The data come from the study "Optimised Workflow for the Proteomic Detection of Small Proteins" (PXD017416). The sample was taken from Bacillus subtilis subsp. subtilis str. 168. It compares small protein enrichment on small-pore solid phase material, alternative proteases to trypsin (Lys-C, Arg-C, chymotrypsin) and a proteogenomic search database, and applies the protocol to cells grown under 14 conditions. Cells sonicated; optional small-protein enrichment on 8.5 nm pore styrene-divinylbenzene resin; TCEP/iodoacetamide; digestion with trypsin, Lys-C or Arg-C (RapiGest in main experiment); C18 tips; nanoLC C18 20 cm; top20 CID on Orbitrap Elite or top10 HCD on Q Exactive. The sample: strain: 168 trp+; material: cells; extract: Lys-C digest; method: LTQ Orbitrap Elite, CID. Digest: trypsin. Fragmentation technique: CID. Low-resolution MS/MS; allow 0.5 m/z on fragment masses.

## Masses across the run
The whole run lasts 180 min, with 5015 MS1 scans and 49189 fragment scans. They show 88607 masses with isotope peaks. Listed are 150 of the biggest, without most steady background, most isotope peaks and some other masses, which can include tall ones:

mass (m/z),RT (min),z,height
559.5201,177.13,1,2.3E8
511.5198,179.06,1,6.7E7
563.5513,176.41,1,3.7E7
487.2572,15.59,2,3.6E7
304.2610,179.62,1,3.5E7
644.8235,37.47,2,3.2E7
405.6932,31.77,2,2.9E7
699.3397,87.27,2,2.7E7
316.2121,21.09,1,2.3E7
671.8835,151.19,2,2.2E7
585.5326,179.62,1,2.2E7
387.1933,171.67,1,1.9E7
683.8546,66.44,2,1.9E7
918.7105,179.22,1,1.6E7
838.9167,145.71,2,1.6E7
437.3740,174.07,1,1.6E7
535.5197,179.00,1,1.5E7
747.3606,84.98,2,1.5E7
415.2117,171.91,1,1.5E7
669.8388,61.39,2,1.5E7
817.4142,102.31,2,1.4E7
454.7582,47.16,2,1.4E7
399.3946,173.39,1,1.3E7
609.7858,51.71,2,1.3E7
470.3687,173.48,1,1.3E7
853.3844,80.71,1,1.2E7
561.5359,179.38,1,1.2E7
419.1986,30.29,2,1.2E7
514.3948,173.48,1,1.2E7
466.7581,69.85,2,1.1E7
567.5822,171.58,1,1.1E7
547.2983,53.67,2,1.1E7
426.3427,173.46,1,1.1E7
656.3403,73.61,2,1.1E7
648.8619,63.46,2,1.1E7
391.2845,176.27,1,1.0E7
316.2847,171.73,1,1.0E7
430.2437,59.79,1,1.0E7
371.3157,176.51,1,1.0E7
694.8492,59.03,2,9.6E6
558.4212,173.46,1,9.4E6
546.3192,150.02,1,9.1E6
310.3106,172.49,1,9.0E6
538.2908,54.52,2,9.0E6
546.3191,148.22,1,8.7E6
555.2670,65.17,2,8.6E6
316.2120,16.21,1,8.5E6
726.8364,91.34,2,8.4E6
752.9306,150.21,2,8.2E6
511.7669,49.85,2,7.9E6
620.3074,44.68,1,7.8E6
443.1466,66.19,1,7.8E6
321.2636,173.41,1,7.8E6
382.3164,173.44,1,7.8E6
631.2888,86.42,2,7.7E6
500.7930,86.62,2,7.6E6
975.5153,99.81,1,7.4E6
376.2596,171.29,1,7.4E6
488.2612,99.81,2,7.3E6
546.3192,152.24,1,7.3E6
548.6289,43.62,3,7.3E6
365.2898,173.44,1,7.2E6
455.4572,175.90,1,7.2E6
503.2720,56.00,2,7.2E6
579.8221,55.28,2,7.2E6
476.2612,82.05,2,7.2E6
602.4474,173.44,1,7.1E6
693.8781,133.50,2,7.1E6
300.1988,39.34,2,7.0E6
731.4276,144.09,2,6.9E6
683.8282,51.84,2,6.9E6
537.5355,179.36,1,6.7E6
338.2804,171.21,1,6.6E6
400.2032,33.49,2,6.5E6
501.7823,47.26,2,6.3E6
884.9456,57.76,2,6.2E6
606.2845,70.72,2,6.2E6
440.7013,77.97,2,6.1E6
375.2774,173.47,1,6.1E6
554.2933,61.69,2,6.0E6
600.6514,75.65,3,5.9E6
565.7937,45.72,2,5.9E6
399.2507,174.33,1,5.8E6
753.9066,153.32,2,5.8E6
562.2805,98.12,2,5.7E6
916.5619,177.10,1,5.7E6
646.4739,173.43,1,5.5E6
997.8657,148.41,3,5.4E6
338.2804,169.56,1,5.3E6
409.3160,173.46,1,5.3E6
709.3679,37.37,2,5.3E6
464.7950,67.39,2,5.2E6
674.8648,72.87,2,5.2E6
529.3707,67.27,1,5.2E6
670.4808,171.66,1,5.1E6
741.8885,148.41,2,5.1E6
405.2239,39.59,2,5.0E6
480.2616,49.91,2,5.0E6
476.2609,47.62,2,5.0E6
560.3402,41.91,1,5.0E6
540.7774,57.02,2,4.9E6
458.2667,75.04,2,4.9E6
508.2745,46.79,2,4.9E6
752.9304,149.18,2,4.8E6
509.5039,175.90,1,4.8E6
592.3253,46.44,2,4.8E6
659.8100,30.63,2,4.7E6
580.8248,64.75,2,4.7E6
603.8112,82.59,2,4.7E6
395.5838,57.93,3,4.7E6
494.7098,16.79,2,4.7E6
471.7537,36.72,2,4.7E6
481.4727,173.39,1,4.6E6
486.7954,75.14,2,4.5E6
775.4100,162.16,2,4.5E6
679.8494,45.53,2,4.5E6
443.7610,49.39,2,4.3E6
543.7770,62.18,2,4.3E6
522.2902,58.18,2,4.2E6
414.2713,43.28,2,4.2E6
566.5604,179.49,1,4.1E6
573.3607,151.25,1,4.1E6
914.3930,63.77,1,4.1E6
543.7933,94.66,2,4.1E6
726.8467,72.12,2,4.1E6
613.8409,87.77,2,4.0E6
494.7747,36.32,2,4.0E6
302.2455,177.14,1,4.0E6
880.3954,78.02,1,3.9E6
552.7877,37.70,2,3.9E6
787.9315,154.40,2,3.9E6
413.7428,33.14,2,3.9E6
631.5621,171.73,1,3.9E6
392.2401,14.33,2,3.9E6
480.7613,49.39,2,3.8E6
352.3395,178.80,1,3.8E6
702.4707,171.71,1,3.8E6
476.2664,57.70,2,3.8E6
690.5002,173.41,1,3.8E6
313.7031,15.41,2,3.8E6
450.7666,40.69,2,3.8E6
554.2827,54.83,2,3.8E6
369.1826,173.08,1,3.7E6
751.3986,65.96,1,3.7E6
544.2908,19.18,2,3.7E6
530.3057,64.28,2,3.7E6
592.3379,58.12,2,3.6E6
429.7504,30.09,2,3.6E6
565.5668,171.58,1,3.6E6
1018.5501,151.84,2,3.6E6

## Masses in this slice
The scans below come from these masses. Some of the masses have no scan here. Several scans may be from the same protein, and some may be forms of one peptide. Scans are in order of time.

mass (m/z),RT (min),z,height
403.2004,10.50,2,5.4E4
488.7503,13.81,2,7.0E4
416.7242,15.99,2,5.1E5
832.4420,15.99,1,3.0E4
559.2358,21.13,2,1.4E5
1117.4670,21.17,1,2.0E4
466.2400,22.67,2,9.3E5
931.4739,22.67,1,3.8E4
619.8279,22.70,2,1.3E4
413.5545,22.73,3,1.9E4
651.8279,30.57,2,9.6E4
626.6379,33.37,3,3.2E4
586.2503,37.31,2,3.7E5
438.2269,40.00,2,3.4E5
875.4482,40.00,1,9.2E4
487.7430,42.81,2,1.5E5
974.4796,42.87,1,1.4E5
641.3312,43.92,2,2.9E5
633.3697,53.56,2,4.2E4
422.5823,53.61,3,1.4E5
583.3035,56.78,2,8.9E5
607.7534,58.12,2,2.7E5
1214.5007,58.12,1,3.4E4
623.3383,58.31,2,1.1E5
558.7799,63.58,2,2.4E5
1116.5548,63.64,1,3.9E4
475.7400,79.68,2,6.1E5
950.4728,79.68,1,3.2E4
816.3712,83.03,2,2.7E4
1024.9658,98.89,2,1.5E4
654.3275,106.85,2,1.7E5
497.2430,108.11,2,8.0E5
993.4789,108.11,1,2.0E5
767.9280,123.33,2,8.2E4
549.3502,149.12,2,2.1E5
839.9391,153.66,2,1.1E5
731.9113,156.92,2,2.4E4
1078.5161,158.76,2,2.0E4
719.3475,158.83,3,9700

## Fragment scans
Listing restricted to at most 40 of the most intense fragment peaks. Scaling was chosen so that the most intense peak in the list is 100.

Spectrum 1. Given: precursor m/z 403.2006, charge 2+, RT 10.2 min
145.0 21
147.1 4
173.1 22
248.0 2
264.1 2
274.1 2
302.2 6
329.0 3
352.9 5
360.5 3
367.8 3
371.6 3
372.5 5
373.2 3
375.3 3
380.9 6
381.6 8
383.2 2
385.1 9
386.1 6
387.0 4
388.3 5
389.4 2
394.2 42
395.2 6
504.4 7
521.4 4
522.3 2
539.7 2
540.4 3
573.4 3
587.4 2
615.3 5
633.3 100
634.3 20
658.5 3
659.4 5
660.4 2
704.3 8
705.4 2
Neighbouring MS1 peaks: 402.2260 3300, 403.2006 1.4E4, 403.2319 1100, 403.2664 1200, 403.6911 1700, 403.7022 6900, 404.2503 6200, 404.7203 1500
Assigned peaks:
633.3	y5
394.2	precursor-H2O++
173.1	b2
145.0	a2
634.3	y5 isotope
704.3	y6
504.4	y4
302.2	b3
615.3	y5-H2O
659.4	b6
147.1	y1
375.3	y3
705.4	y6 isotope
660.4	b6 isotope
274.1	a3
Likeliest peptide: TAEEVEK
Confidence in the match: 98%

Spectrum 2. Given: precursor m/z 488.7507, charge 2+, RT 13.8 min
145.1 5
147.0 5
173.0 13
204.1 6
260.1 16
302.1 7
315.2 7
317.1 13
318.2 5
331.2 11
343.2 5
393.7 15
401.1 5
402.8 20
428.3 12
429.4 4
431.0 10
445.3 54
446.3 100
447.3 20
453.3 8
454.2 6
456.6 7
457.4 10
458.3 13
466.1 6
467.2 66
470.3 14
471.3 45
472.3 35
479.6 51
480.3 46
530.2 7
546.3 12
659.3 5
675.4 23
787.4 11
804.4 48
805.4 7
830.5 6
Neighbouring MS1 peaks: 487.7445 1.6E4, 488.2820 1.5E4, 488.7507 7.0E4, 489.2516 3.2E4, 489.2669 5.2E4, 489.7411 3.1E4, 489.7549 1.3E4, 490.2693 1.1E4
Compared with scan 1, the neutral mass is about 171.10 Da heavier. The peaks in common include scan 1's b2, b3, b6 and y1. Moved by the same mass: scan 1's y3 to 546.3 (y4 here), y4 to 675.4 (y5 here), y5 to 804.4 (y6 here).
Assigned peaks:
479.6	precursor-H2O++
804.4	y6
675.4	y5
402.8	y6++
447.3	y3
393.7	y6-H2O++
173.0	b2
546.3	y4
787.4	y6-NH3
530.2	b5
805.4	y6 isotope
302.1	b3
830.5	b7
659.3	b6
318.2	y2
147.0	y1
145.1	a2
Likeliest peptide: TAEEVEK(+43.01)K
Confidence in the match: 90%

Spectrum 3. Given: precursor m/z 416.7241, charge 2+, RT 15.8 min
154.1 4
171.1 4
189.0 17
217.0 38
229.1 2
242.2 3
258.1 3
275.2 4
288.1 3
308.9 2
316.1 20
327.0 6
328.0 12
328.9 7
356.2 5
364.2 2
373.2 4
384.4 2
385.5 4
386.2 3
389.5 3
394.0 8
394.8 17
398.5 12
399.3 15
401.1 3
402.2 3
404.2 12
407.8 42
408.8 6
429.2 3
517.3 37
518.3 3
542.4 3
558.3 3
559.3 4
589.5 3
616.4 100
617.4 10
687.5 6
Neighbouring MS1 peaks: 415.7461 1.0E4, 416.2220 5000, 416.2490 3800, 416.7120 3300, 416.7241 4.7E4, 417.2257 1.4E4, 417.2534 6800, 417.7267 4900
Assigned peaks:
616.4	y5
407.8	precursor-H2O++
217.0	b2
517.3	y4
316.1	b3
189.0	a2
404.2	y3
617.4	y5 isotope
275.2	y2
373.2	y6++
288.1	a3
429.2	b4
258.1	y2-NH3
558.3	b5
518.3	y4 isotope
Likeliest peptide: SEVLEQK
Confidence in the match: 99%

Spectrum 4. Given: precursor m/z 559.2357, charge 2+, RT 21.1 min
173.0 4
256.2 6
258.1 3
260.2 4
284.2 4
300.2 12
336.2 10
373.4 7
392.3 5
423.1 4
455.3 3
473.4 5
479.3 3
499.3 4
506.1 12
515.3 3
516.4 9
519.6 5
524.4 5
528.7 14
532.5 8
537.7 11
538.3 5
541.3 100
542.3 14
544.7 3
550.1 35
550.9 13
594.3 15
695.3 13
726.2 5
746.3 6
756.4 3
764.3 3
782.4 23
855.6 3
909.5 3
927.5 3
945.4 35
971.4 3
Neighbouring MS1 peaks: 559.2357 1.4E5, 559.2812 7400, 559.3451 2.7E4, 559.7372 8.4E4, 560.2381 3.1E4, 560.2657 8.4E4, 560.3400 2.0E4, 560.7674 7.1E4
Assigned peaks:
945.4	y9
550.1	precursor-H2O++
782.4	y8
594.3	y6
695.3	y7
506.1	b4-H2O
336.2	b2
392.3	y4
473.4	y9++
726.2	b6
173.0	b1
423.1	b3
927.5	y9-H2O
764.3	y8-H2O
479.3	y5
971.4	b9
Likeliest peptide: (+43.01)-EYSTDSSASK
Confidence in the match: 90%

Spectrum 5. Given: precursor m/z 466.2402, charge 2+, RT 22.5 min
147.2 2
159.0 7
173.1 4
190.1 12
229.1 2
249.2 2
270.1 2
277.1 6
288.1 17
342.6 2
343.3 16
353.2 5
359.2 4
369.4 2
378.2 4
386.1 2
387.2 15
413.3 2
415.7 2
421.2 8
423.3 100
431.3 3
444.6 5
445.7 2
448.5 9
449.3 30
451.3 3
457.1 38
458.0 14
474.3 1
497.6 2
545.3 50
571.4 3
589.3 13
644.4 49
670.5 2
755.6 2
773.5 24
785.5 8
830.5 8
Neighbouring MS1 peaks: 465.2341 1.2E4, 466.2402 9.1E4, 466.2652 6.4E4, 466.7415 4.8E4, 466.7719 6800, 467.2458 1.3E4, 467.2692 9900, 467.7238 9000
Assigned peaks:
545.3	y5
644.4	y6
457.1	precursor-H2O++
773.5	y7
288.1	b3
343.3	y3
387.2	b4
589.3	b6
785.5	b8
830.5	y8
159.0	b2
359.2	a4
378.2	y7-H2O++
571.4	b6-H2O
369.4	b4-H2O
415.7	y8++
229.1	y2-NH3
270.1	b3-H2O
147.2	y1
474.3	b5
Likeliest peptide: TGEVSDPVK
Confidence in the match: 99%

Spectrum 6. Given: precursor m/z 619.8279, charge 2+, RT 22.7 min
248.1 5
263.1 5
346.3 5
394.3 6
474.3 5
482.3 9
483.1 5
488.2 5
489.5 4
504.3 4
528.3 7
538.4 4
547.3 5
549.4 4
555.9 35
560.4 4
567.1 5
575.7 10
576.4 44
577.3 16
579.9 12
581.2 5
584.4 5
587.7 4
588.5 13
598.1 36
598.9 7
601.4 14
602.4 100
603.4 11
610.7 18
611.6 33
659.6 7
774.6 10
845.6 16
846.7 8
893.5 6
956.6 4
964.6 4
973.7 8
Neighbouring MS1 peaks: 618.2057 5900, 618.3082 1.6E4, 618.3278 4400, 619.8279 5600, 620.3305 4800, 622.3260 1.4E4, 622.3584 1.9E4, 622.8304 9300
Assigned peaks:
555.9	y10++
610.7	precursor-H2O++
845.6	y8
774.6	y7
973.7	y9
846.7	y8 isotope
659.6	y6
893.5	b9
394.3	b4
346.3	y3
964.6	b10
956.6	y9-NH3
Likeliest peptide: GAHQADSLIAQK
Confidence in the match: 99%

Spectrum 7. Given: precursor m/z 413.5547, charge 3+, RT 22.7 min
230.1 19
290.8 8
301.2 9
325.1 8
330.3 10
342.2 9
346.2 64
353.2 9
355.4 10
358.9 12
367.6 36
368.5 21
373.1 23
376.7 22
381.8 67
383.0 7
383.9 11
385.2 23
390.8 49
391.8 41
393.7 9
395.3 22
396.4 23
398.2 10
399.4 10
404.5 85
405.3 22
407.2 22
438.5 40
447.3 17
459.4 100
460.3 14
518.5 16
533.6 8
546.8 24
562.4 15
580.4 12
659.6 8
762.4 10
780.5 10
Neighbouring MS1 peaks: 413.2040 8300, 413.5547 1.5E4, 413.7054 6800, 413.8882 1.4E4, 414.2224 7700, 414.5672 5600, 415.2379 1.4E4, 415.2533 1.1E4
Assigned peaks:
459.4	y4
381.8	b8-H2O++
346.2	y3
390.8	b8++
438.5	b9-H2O++
546.8	b11++ or y10-H2O++
447.3	b9++ or b5-H2O
460.3	y4 isotope
580.4	b6
780.5	b8
762.4	b8-H2O
330.3	y6++
325.1	b7-H2O++
290.8	b6++
659.6	y6
Likeliest peptide: GAHQADSLIAQK
Confidence in the match: 90%

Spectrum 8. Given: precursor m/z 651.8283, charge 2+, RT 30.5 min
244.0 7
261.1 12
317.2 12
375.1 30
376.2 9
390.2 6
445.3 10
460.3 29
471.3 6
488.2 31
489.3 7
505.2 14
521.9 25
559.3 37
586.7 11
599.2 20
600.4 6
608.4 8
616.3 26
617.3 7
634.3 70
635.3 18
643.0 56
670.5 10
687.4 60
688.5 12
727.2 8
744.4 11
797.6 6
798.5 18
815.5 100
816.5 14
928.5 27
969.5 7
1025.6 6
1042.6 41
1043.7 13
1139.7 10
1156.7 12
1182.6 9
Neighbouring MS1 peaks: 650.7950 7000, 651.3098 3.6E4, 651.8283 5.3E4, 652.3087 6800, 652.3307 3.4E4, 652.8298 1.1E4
Assigned peaks:
815.5	y7
687.4	y6
643.0	precursor-H2O++
1042.6	y9
559.3	y5
488.2	b4
375.1	b3
460.3	a4
928.5	y8
616.3	b5
521.9	y9++
599.2	b5-NH3
798.5	y7-NH3
816.5	y7 isotope
1043.7	y9 isotope
1156.7	b10
317.2	y3
688.5	y6 isotope
261.1	b2
744.4	b6
586.7	y10++
445.3	y4
670.5	y6-NH3
376.2	b3 isotope
727.2	b6-NH3
617.3	b5 isotope
969.5	b8-NH3
489.3	b4 isotope
244.0	b2-NH3
471.3	b4-NH3
797.6	y7-H2O
600.4	b5-NH3 isotope
Likeliest peptide: MENIQQNQGLK
Confidence in the match: 99%

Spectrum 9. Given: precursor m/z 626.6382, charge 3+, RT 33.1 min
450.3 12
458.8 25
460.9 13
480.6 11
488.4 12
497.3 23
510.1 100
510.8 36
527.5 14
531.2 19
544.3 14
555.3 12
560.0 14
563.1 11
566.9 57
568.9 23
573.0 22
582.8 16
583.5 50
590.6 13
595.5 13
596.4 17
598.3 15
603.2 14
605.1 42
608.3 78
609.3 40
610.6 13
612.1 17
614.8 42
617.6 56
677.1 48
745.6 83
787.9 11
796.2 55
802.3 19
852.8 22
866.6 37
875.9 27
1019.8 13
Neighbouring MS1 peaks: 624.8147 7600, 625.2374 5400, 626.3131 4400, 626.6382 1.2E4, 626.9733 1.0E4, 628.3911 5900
Assigned peaks:
745.6	y12++ or b13++
796.2	y13++
677.1	y11++
866.6	b15++
458.8	y7++
568.9	y14+++
497.3	b13+++ or y12+++
852.8	y14++
802.3	b14++
531.2	y13+++
603.2	y10++ or b11++
560.0	y9++
Likeliest peptide: SSITHFSSDQNRELEK
Confidence in the match: 99%

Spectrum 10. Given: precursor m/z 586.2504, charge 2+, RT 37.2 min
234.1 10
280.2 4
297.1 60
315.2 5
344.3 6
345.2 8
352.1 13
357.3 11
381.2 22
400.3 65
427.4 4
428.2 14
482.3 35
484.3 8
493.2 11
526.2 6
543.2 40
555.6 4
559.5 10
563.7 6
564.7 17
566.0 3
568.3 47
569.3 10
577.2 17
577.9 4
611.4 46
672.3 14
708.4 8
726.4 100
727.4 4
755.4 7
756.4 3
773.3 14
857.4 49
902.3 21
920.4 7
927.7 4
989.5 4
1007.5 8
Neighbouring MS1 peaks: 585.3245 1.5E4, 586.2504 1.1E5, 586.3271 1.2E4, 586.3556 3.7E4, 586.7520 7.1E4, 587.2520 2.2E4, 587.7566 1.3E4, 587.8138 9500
Assigned peaks:
726.4	y6
297.1	b3-H2O
857.4	y7
611.4	y5
543.2	b5-H2O
482.3	y4
381.2	y3
577.2	precursor-H2O++
672.3	b6-H2O
773.3	b7-H2O
428.2	b4-H2O
493.2	y8++
234.1	y2
708.4	y6-H2O
484.3	y8-H2O++
1007.5	b9-H2O
920.4	b8-H2O
315.2	b3
727.4	y6 isotope
Likeliest peptide: EGQMDETFSK
Confidence in the match: 99%

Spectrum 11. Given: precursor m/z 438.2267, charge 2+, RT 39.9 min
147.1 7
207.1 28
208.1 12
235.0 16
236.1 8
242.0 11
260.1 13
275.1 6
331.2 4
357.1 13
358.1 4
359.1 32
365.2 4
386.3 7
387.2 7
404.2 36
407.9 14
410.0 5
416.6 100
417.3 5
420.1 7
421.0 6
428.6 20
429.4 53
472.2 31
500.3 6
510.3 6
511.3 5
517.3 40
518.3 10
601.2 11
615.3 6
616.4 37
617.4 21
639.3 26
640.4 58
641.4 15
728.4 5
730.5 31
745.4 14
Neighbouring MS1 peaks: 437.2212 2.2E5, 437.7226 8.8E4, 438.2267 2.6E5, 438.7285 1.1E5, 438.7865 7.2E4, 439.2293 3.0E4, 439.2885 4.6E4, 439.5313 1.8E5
Relative to scan 3, this peptide measures about 43.01 Da heavier. Shared peaks include that scan's y2, y3, y4 and y5. Shifted by that mass: scan 3's b2 to 260.1, b3 to 359.1, b4 to 472.2, b5 to 601.2.
Assigned peaks:
429.4	precursor-H2O++
517.3	y4
616.4	y5
404.2	y3
359.1	b3
472.2	b4
745.4	y6
260.1	b2
601.2	b5
242.0	b2-H2O
518.3	y4 isotope
147.1	y1
386.3	y3-H2O
500.3	y4-NH3
275.1	y2
728.4	y6-NH3
331.2	a3
Likeliest peptide: (+43.01)-SEVLEQK
Confidence in the match: 85%

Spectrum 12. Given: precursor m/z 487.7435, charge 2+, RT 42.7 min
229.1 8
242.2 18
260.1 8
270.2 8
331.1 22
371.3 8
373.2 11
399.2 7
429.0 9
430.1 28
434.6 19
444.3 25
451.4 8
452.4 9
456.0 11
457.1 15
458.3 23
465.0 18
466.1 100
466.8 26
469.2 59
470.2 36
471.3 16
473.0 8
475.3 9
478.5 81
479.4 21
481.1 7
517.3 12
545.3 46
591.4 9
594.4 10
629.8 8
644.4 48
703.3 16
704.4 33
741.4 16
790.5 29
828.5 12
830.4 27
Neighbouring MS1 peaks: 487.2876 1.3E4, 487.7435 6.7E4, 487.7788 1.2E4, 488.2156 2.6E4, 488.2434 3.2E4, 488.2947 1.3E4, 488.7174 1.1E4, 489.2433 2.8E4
Relative to scan 5, the neutral mass is about 43.01 Da heavier. Shared peaks include scan 5's y5, y6 and y8. Shifted by that mass: scan 5's b3 to 331.1, b4 to 430.1, b5 to 517.3, b8 to 828.5.
Assigned peaks:
478.5	precursor-H2O++
644.4	y6
545.3	y5
430.1	b4
830.4	y8
458.3	y4
331.1	b3
828.5	b8
517.3	b5
229.1	y2-NH3
Likeliest peptide: (+43.01)-TGEVSDPVK
Confidence in the match: 90%

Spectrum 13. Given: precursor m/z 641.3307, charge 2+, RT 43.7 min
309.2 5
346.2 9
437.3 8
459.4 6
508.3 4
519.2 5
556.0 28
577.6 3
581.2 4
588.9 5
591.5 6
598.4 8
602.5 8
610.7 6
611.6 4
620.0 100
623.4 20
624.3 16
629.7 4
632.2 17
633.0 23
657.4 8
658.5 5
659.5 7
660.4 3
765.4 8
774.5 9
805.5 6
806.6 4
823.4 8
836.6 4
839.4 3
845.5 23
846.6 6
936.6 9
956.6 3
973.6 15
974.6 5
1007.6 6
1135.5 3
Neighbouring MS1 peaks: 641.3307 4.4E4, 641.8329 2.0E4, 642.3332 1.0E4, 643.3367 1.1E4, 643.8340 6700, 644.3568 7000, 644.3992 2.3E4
Against scan 7, the neutral mass is about 43.00 Da heavier. The peaks in common include that scan's y3, y4 and y6. Moved by the same mass: that scan's b6 to 623.4, b8 to 823.4.
Assigned peaks:
556.0	y10++
845.5	y8
623.4	b6
632.2	precursor-H2O++
973.6	y9
346.2	y3
936.6	b9
774.5	y7
823.4	b8
437.3	b4
659.5	y6
846.6	y8 isotope
591.5	y11++
459.4	y4
805.5	b8-H2O
1007.6	b10
974.6	y9 isotope
309.2	b3
508.3	b5
806.6	b8-H2O isotope
956.6	y9-NH3
660.4	y6 isotope
1135.5	b11
Likeliest peptide: (+43.01)-GAHQADSLIAQK
Confidence in the match: 85%

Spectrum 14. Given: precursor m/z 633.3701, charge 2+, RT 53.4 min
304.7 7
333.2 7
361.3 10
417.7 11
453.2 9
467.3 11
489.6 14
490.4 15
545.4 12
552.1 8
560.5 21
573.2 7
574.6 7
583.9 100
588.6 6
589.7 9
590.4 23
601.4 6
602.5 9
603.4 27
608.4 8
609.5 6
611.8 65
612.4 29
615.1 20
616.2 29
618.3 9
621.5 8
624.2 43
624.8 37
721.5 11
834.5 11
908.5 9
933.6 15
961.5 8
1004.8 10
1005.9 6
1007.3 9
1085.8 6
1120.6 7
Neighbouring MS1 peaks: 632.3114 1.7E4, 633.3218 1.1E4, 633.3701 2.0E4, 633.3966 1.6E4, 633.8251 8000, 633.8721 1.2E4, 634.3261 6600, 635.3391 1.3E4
Assigned peaks: none
Likeliest peptide: unknown

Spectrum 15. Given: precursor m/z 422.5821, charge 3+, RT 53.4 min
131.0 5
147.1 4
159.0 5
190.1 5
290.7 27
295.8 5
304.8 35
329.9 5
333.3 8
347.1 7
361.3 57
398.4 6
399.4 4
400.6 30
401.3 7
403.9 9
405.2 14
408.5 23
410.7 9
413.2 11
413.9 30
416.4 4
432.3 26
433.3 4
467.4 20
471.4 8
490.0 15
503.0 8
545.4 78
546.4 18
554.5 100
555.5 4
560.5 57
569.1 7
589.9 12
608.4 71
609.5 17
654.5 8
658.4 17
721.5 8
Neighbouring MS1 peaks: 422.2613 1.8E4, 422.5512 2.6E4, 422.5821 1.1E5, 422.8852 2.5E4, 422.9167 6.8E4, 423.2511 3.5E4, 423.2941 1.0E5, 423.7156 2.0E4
Assigned peaks:
545.4	y5
608.4	b5
560.5	b10++
361.3	b6++
304.8	b5++
432.3	y4
467.4	b8++
546.4	y5 isotope
658.4	y6
609.5	b5 isotope
333.3	y3
721.5	b6
471.4	b4
503.0	b9++
398.4	y7++
329.9	y6++
295.8	b5-H2O++
433.3	y4 isotope
147.1	y1
Likeliest peptide: (+43.01)-IRASHILVADK
Confidence in the match: 85%

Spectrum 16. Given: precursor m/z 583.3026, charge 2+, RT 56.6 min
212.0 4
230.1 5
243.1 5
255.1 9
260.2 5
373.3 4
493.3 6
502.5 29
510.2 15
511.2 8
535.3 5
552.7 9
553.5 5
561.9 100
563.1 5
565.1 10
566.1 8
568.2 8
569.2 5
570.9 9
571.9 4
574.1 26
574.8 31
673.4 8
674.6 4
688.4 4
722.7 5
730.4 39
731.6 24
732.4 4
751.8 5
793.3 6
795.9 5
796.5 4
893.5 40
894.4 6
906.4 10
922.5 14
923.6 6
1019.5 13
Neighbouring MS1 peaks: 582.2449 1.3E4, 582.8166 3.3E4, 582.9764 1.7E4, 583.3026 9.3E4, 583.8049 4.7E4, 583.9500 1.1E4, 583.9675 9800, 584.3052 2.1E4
Assigned peaks:
893.5	y7
730.4	y6
574.1	precursor-H2O++
731.6	y6 isotope
510.2	y4
1019.5	b8
906.4	b7
255.1	b2-H2O
673.4	y5
894.4	y7 isotope
793.3	b6
260.2	y2
243.1	y2-NH3
373.3	y3
Likeliest peptide: (+43.01)-TQYGYHIIK
Confidence in the match: 90%

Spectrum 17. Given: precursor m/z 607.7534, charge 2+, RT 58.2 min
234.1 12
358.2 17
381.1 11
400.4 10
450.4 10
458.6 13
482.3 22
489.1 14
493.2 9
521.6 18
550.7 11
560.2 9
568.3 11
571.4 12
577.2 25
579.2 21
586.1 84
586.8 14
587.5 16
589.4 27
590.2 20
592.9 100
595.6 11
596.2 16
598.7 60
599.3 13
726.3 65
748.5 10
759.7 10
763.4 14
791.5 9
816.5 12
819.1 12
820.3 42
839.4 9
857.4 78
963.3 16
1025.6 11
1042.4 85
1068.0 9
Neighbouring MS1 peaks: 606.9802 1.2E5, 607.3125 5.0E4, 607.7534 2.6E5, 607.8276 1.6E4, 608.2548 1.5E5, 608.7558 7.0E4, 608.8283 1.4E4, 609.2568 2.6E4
Relative to scan 10, the neutral mass is about 43.01 Da heavier. The peaks in common include scan 10's y2, y3, y4, y6, y7 and y8++. Moved by the same mass: scan 10's b3 to 358.2.
Assigned peaks:
1042.4	y9
586.1	b5-H2O
857.4	y7
726.3	y6
598.7	precursor-H2O++
482.3	y4
358.2	b3
963.3	b8-H2O
489.1	b4
234.1	y2
381.1	y3
493.2	y8++
Likeliest peptide: (+43.01)-EGQMDETFSK
Confidence in the match: 85%

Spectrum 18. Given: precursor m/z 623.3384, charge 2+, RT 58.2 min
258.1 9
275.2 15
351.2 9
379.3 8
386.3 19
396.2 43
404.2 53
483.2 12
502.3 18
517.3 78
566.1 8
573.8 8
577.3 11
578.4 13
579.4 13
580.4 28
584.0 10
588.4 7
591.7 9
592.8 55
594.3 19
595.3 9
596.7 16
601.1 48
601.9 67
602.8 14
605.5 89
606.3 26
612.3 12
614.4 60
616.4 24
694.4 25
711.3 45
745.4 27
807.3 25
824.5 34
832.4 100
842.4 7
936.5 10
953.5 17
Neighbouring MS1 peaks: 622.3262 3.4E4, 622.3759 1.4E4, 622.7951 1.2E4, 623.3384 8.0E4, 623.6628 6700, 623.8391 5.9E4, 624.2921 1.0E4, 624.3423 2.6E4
Relative to scan 11, the neutral mass is about 370.22 Da heavier. Shared peaks include scan 11's y2, y3, y4, y5 and y6. Moved by the same mass: that scan's b4 to 842.4 (b7 here).
Assigned peaks:
832.4	y7
517.3	y4
614.4	precursor-H2O++
404.2	y3
711.3	b6-H2O
396.2	b3-H2O
824.5	b7-H2O
745.4	y6
616.4	y5
386.3	a3 or y3-H2O
502.3	y8++
953.5	b8-H2O
275.2	y2
612.3	b5-H2O
258.1	y2-NH3
842.4	b7
Likeliest peptide: ELK(+43.01)SEVLEQK
Confidence in the match: 85%

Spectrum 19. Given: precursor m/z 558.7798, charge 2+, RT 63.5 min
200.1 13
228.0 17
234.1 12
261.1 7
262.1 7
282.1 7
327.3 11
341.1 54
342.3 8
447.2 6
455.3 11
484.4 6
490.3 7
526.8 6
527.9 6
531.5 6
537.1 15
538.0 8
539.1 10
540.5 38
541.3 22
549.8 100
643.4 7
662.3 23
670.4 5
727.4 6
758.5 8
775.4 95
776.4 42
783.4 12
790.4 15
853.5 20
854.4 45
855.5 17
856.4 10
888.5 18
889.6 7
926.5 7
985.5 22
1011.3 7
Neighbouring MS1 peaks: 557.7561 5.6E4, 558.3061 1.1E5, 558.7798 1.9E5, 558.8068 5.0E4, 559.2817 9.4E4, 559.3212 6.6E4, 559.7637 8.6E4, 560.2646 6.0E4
Assigned peaks:
549.8	precursor-H2O++
662.3	y6
985.5	b9
790.4	y7
327.3	b3
455.3	b4
261.1	y2
447.2	y4
727.4	b7
670.4	b6
Likeliest peptide: NVIQTNGEEL
Confidence in the match: 99%

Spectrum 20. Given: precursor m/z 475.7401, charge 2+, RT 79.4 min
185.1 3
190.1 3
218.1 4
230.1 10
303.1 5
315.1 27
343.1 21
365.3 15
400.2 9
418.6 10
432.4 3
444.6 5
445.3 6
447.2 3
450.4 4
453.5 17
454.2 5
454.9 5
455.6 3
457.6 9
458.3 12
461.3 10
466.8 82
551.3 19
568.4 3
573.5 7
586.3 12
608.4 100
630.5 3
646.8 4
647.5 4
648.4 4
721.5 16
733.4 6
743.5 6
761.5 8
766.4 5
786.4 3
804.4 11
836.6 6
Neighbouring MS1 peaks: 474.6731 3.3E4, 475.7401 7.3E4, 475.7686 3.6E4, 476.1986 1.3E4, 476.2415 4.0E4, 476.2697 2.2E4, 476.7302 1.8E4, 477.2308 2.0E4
Assigned peaks:
608.4	y5
466.8	precursor-H2O++
343.1	b4
551.3	y4
721.5	y6
365.3	y3
586.3	b6
804.4	b8
230.1	b3
400.2	b5
836.6	y7
733.4	b7
218.1	y2
786.4	b8-H2O
568.4	b6-H2O
Likeliest peptide: GGDLGWFAK
Confidence in the match: 99%

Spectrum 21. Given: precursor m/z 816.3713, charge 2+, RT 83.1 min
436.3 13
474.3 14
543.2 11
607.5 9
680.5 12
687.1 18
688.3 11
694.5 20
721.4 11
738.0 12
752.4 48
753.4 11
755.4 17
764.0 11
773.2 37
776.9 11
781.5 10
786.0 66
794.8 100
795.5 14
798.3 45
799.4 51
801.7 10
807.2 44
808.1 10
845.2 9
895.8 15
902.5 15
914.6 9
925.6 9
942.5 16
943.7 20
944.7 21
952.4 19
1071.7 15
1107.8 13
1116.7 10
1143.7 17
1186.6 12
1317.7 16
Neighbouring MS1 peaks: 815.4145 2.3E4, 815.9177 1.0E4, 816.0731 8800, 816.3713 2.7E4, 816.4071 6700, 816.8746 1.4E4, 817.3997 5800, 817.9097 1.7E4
Compared with scan 10, this peptide measures about 460.24 Da heavier. Moved by the same mass: scan 10's y2 to 694.5 (y6 here), y4 to 942.5 (y8 here), y5 to 1071.7 (y9 here), y6 to 1186.6 (y10 here), y7 to 1317.7 (y11 here).
Assigned peaks:
807.2	precursor-H2O++
694.5	y6
942.5	y8
1317.7	y11
1071.7	y9
436.3	y4
1186.6	y10
543.2	b5-H2O
607.5	y5
Likeliest peptide: EGQMDETFSK(+43.01)AAFK
Confidence in the match: 85%

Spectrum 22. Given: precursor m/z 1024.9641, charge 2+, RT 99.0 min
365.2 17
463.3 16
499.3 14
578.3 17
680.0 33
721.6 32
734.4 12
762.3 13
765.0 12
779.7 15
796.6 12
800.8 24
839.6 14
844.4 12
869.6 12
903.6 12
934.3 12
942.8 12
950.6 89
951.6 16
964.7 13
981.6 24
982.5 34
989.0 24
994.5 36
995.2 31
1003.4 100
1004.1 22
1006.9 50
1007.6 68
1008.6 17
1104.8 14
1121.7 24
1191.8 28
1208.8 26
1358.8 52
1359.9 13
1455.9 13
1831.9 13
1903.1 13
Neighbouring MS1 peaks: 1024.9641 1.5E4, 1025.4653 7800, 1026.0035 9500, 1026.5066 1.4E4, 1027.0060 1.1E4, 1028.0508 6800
Assigned peaks:
950.6	y9
721.6	y6
1191.8	y11-NH3
1208.8	y11
1121.7	y10
578.3	b5-H2O
365.2	y3
951.6	y9 isotope
463.3	b4-H2O
1104.8	y10-NH3
1831.9	b17
1903.1	b18 or y18-NH3
Likeliest peptide: EYSTDSSASK(+43.01)GGDLGWFAK
Confidence in the match: 35%

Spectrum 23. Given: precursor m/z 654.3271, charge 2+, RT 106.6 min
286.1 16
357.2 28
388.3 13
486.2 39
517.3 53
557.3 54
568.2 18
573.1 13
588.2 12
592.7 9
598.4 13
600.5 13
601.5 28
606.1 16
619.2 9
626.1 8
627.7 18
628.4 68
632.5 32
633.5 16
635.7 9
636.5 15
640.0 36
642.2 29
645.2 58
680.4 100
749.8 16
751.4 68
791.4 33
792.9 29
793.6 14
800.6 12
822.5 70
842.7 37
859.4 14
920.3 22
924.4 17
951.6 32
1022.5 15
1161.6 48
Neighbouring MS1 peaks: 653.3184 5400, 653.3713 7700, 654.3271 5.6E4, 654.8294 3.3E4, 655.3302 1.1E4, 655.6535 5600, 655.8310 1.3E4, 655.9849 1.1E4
Assigned peaks:
680.4	y5
822.5	y7
628.4	b6
751.4	y6
645.2	precursor-H2O++
557.3	b5
517.3	y4
1161.6	b10
486.2	b4
791.4	b7
951.6	y8
357.2	b3
920.3	b8
286.1	b2
1022.5	y9
388.3	y3
Likeliest peptide: (+43.01)-ELAEAAYEQLK
Confidence in the match: 90%

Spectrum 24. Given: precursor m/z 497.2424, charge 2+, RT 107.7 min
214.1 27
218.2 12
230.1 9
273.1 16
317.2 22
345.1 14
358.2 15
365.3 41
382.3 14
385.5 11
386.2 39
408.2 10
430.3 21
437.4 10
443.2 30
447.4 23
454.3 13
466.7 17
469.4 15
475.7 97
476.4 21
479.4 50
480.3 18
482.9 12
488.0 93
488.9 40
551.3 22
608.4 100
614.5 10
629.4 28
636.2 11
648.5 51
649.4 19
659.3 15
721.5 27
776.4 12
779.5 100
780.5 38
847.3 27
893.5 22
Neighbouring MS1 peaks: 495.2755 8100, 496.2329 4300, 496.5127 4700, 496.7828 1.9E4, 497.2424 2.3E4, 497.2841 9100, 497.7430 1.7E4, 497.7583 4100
Against scan 20, this peptide measures about 43.00 Da heavier. Recurring here: scan 20's y2, y3, y4, y5 and y6. Shifted by that mass: scan 20's b3 to 273.1, b4 to 386.2, b5 to 443.2, b6 to 629.4, b7 to 776.4.
Assigned peaks:
608.4	y5
488.0	precursor-H2O++
365.3	y3
386.2	b4
443.2	b5
629.4	b6
847.3	b8
721.5	y6
447.4	y8++
551.3	y4
893.5	y8
273.1	b3
358.2	a4
776.4	b7
218.2	y2
Likeliest peptide: (+43.01)-GGDLGWFAK
Confidence in the match: 90%

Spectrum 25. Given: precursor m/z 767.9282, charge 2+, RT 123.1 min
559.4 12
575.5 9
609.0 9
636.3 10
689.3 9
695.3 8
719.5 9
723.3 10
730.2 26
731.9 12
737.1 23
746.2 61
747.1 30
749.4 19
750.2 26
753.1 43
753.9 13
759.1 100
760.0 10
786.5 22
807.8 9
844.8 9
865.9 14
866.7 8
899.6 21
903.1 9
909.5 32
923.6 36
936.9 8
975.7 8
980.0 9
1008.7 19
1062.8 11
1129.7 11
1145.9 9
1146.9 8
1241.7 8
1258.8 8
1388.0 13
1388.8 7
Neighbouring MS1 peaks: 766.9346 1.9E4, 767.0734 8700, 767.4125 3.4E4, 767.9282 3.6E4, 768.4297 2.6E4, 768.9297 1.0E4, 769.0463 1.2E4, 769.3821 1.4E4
Assigned peaks:
759.1	precursor-H2O++
786.5	y8
899.6	y9
749.4	b7
559.4	y6-NH3
1062.8	y10
636.3	b6
689.3	y7
Likeliest peptide: (+43.01)-GITSAYLPLSATAVK
Confidence in the match: 35%

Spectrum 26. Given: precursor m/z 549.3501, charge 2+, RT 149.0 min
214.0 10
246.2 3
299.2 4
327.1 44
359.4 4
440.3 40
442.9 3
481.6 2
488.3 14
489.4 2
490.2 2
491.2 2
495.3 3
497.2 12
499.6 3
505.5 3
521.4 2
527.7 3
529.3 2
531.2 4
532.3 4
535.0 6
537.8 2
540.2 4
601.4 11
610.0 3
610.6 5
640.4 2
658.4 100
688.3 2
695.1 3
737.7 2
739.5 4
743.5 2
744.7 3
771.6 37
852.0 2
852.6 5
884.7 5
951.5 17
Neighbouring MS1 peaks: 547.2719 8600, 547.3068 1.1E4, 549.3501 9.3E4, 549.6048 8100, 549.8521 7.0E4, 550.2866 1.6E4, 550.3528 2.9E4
Assigned peaks:
658.4	y6
327.1	b3
440.3	b4
771.6	y7
951.5	b9
488.3	y4
497.2	b5
601.4	y5
214.0	b2
884.7	y8
852.6	b8
610.6	b6
359.4	y3
739.5	b7
299.2	a3
499.6	y9++
442.9	y8++
246.2	y2
640.4	y6-H2O
489.4	y4 isotope
Likeliest peptide: (+43.01)-GLLIGIELVK
Confidence in the match: 90%

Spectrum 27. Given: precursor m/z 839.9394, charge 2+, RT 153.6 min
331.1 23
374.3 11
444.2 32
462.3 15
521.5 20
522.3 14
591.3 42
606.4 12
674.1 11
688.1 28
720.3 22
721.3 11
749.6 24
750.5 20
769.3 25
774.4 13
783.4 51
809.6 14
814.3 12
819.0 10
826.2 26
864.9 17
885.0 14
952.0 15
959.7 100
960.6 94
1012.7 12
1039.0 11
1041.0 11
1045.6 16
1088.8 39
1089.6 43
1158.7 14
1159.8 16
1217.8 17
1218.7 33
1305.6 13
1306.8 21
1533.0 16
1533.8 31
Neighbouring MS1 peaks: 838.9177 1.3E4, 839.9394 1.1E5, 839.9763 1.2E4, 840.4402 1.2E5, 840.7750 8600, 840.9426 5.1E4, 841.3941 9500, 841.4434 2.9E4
Assigned peaks:
959.7	y8
783.4	y13++
591.3	b5
1088.8	y9
444.2	b4-H2O
749.6	y6
720.3	b6
521.5	y4
1217.8	y10
1533.0	b13
1045.6	b9
462.3	b4
1158.7	b10
374.3	y3
721.3	b6 isotope
Likeliest peptide: (+43.01)-AFSLEEPIDLFNLK
Confidence in the match: 90%

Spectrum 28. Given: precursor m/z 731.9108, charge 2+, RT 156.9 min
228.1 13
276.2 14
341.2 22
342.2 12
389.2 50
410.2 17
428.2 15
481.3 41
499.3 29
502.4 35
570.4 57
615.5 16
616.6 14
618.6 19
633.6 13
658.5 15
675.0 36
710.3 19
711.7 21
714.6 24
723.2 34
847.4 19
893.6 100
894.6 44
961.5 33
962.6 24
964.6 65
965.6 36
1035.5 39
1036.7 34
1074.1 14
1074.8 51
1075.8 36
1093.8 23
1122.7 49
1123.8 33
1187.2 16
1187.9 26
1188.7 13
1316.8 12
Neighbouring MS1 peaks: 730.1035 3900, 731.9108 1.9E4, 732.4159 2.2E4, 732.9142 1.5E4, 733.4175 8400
Assigned peaks:
893.6	y7
964.6	y8
570.4	b6
1074.8	b10
389.2	y3
1122.7	y10
894.6	y7 isotope
481.3	b5-H2O
1035.5	y9
1075.8	b10 isotope
965.6	y8 isotope
675.0	y12++
502.4	y4
723.2	precursor-H2O++
1123.8	y10 isotope
961.5	b9
499.3	b5
1187.9	b11
962.6	b9 isotope
341.2	b3
618.6	y11++
410.2	b4-H2O
615.5	y5
428.2	b4
276.2	y2
228.1	b2
1316.8	b12
Likeliest peptide: (+43.01)-AILSAAYDLLLEK
Confidence in the match: 80%

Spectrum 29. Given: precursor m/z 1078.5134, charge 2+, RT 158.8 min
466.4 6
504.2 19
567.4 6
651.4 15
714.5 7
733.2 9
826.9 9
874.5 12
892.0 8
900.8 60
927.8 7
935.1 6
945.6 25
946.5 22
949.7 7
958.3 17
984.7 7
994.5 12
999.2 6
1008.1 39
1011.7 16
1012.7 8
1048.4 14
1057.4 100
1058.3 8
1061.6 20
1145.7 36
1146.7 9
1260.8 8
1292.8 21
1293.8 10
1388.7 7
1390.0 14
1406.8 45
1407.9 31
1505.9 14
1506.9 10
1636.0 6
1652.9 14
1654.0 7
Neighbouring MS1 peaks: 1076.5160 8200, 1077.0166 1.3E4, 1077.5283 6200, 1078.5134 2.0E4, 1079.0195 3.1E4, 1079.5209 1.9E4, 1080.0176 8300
Assigned peaks:
900.8	y14++
1406.8	y11
1145.7	y9
1407.9	y11 isotope
945.6	y7
1292.8	y10
504.2	b4
958.3	y15++
1011.7	b8
651.4	b5
1505.9	y12
1652.9	y13
874.5	y6
994.5	b8-NH3
1293.8	y10 isotope
1506.9	y12 isotope
1146.7	y9 isotope
1012.7	b8 isotope
714.5	y5
1654.0	y13 isotope
1388.7	y11-H2O
1636.0	y13-NH3
567.4	y4
466.4	y3
Likeliest peptide: (+43.01)-VVDFFVNFAEAC(+57.02)FTRYK
Confidence in the match: 85%

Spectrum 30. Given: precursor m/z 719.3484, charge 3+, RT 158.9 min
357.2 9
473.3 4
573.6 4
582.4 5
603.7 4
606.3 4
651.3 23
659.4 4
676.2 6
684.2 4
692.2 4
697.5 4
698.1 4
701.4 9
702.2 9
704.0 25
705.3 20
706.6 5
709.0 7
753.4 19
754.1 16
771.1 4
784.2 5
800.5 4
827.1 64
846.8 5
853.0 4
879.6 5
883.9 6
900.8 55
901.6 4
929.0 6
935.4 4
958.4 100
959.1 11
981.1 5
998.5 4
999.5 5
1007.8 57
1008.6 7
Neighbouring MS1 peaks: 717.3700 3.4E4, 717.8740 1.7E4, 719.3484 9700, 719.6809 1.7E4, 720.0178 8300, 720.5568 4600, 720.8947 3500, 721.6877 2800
The same neutral mass as scan 29, in a different charge state and at about the same time. Shared peaks include scan 29's b5, y14++ and y15++.
Assigned peaks:
958.4	y15++
827.1	y13++
1007.8	y16++
900.8	y14++
704.0	y11++
651.3	b5
753.4	y12++
357.2	b3
606.3	b10++
697.5	y5-NH3
473.3	y7++
Likeliest peptide: (+43.01)-VVDFFVNFAEAC(+57.02)FTRYK
Confidence in the match: 85%

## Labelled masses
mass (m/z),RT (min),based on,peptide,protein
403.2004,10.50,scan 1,TAEEVEK,prsA
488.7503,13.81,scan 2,TAEEVEK(+43.01)K,prsA
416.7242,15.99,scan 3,SEVLEQK,prsA
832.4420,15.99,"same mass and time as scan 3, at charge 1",SEVLEQK,prsA
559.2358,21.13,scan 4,(+43.01)-EYSTDSSASK,prsA
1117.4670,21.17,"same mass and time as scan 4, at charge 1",(+43.01)-EYSTDSSASK,prsA
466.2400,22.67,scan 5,TGEVSDPVK,prsA
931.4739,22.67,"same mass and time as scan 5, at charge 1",TGEVSDPVK,prsA
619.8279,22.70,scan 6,GAHQADSLIAQK,yhxA
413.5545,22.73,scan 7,GAHQADSLIAQK,yhxA
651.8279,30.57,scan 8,MENIQQNQGLK,yhxA
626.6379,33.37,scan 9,SSITHFSSDQNRELEK,yddK
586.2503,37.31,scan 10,EGQMDETFSK,prsA
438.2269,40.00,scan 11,(+43.01)-SEVLEQK,prsA
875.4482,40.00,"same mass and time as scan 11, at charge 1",(+43.01)-SEVLEQK,prsA
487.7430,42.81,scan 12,(+43.01)-TGEVSDPVK,prsA
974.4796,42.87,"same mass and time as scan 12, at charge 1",(+43.01)-TGEVSDPVK,prsA
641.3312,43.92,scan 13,(+43.01)-GAHQADSLIAQK,yhxA
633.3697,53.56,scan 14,unknown,-
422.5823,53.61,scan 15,(+43.01)-IRASHILVADK,prsA
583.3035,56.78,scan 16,(+43.01)-TQYGYHIIK,prsA
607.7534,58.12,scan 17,(+43.01)-EGQMDETFSK,prsA
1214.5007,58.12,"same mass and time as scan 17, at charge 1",(+43.01)-EGQMDETFSK,prsA
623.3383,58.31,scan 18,ELK(+43.01)SEVLEQK,prsA
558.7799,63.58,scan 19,NVIQTNGEEL,bglA
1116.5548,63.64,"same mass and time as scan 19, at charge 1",NVIQTNGEEL,bglA
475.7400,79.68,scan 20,GGDLGWFAK,prsA
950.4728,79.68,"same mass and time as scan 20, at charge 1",GGDLGWFAK,prsA
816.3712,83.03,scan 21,EGQMDETFSK(+43.01)AAFK,prsA
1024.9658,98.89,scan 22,EYSTDSSASK(+43.01)GGDLGWFAK (only a guess),"prsA, if the peptide is right"
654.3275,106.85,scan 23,(+43.01)-ELAEAAYEQLK,yhxA
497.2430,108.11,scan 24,(+43.01)-GGDLGWFAK,prsA
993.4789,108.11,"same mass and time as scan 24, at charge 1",(+43.01)-GGDLGWFAK,prsA
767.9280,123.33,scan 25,(+43.01)-GITSAYLPLSATAVK (only a guess),"yhxA, if the peptide is right"
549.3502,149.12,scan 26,(+43.01)-GLLIGIELVK,yhxA
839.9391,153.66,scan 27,(+43.01)-AFSLEEPIDLFNLK,yddK
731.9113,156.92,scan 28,(+43.01)-AILSAAYDLLLEK (uncertain),"ydeS, if the peptide is right"
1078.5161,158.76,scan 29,(+43.01)-VVDFFVNFAEAC(+57.02)FTRYK,bglA
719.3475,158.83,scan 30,(+43.01)-VVDFFVNFAEAC(+57.02)FTRYK,bglA

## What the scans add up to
- Scans 1, 2, 3, 4, 5, 10, 11, 12, 15, 16, 17, 18, 20, 21 and 24: 11 peptides of Foldase protein PrsA (prsA, P24327). These scans cover residues 137-147, 149-156, 169-201, 204-221 and 235-244 of its 292 residues. Scan 22 may belong here too.
- Scans 6, 7, 8, 13, 23 and 26: 4 peptides of Uncharacterized aminotransferase YhxA (yhxA, P33189). These scans cover residues 6-16, 29-40, 72-82 and 373-382 of its 450 residues. Scan 25 may belong here too.
- Scans 9 and 27: 2 peptides of Uncharacterized protein YddK (yddK, P96648). These scans cover residues 99-114 and 225-238 of its 266 residues.
- Scans 19, 29 and 30: 2 peptides of Aryl-phospho-beta-D-glucosidase BglA (bglA, P42973). These scans cover residues 149-165 and 470-479 of its 479 residues.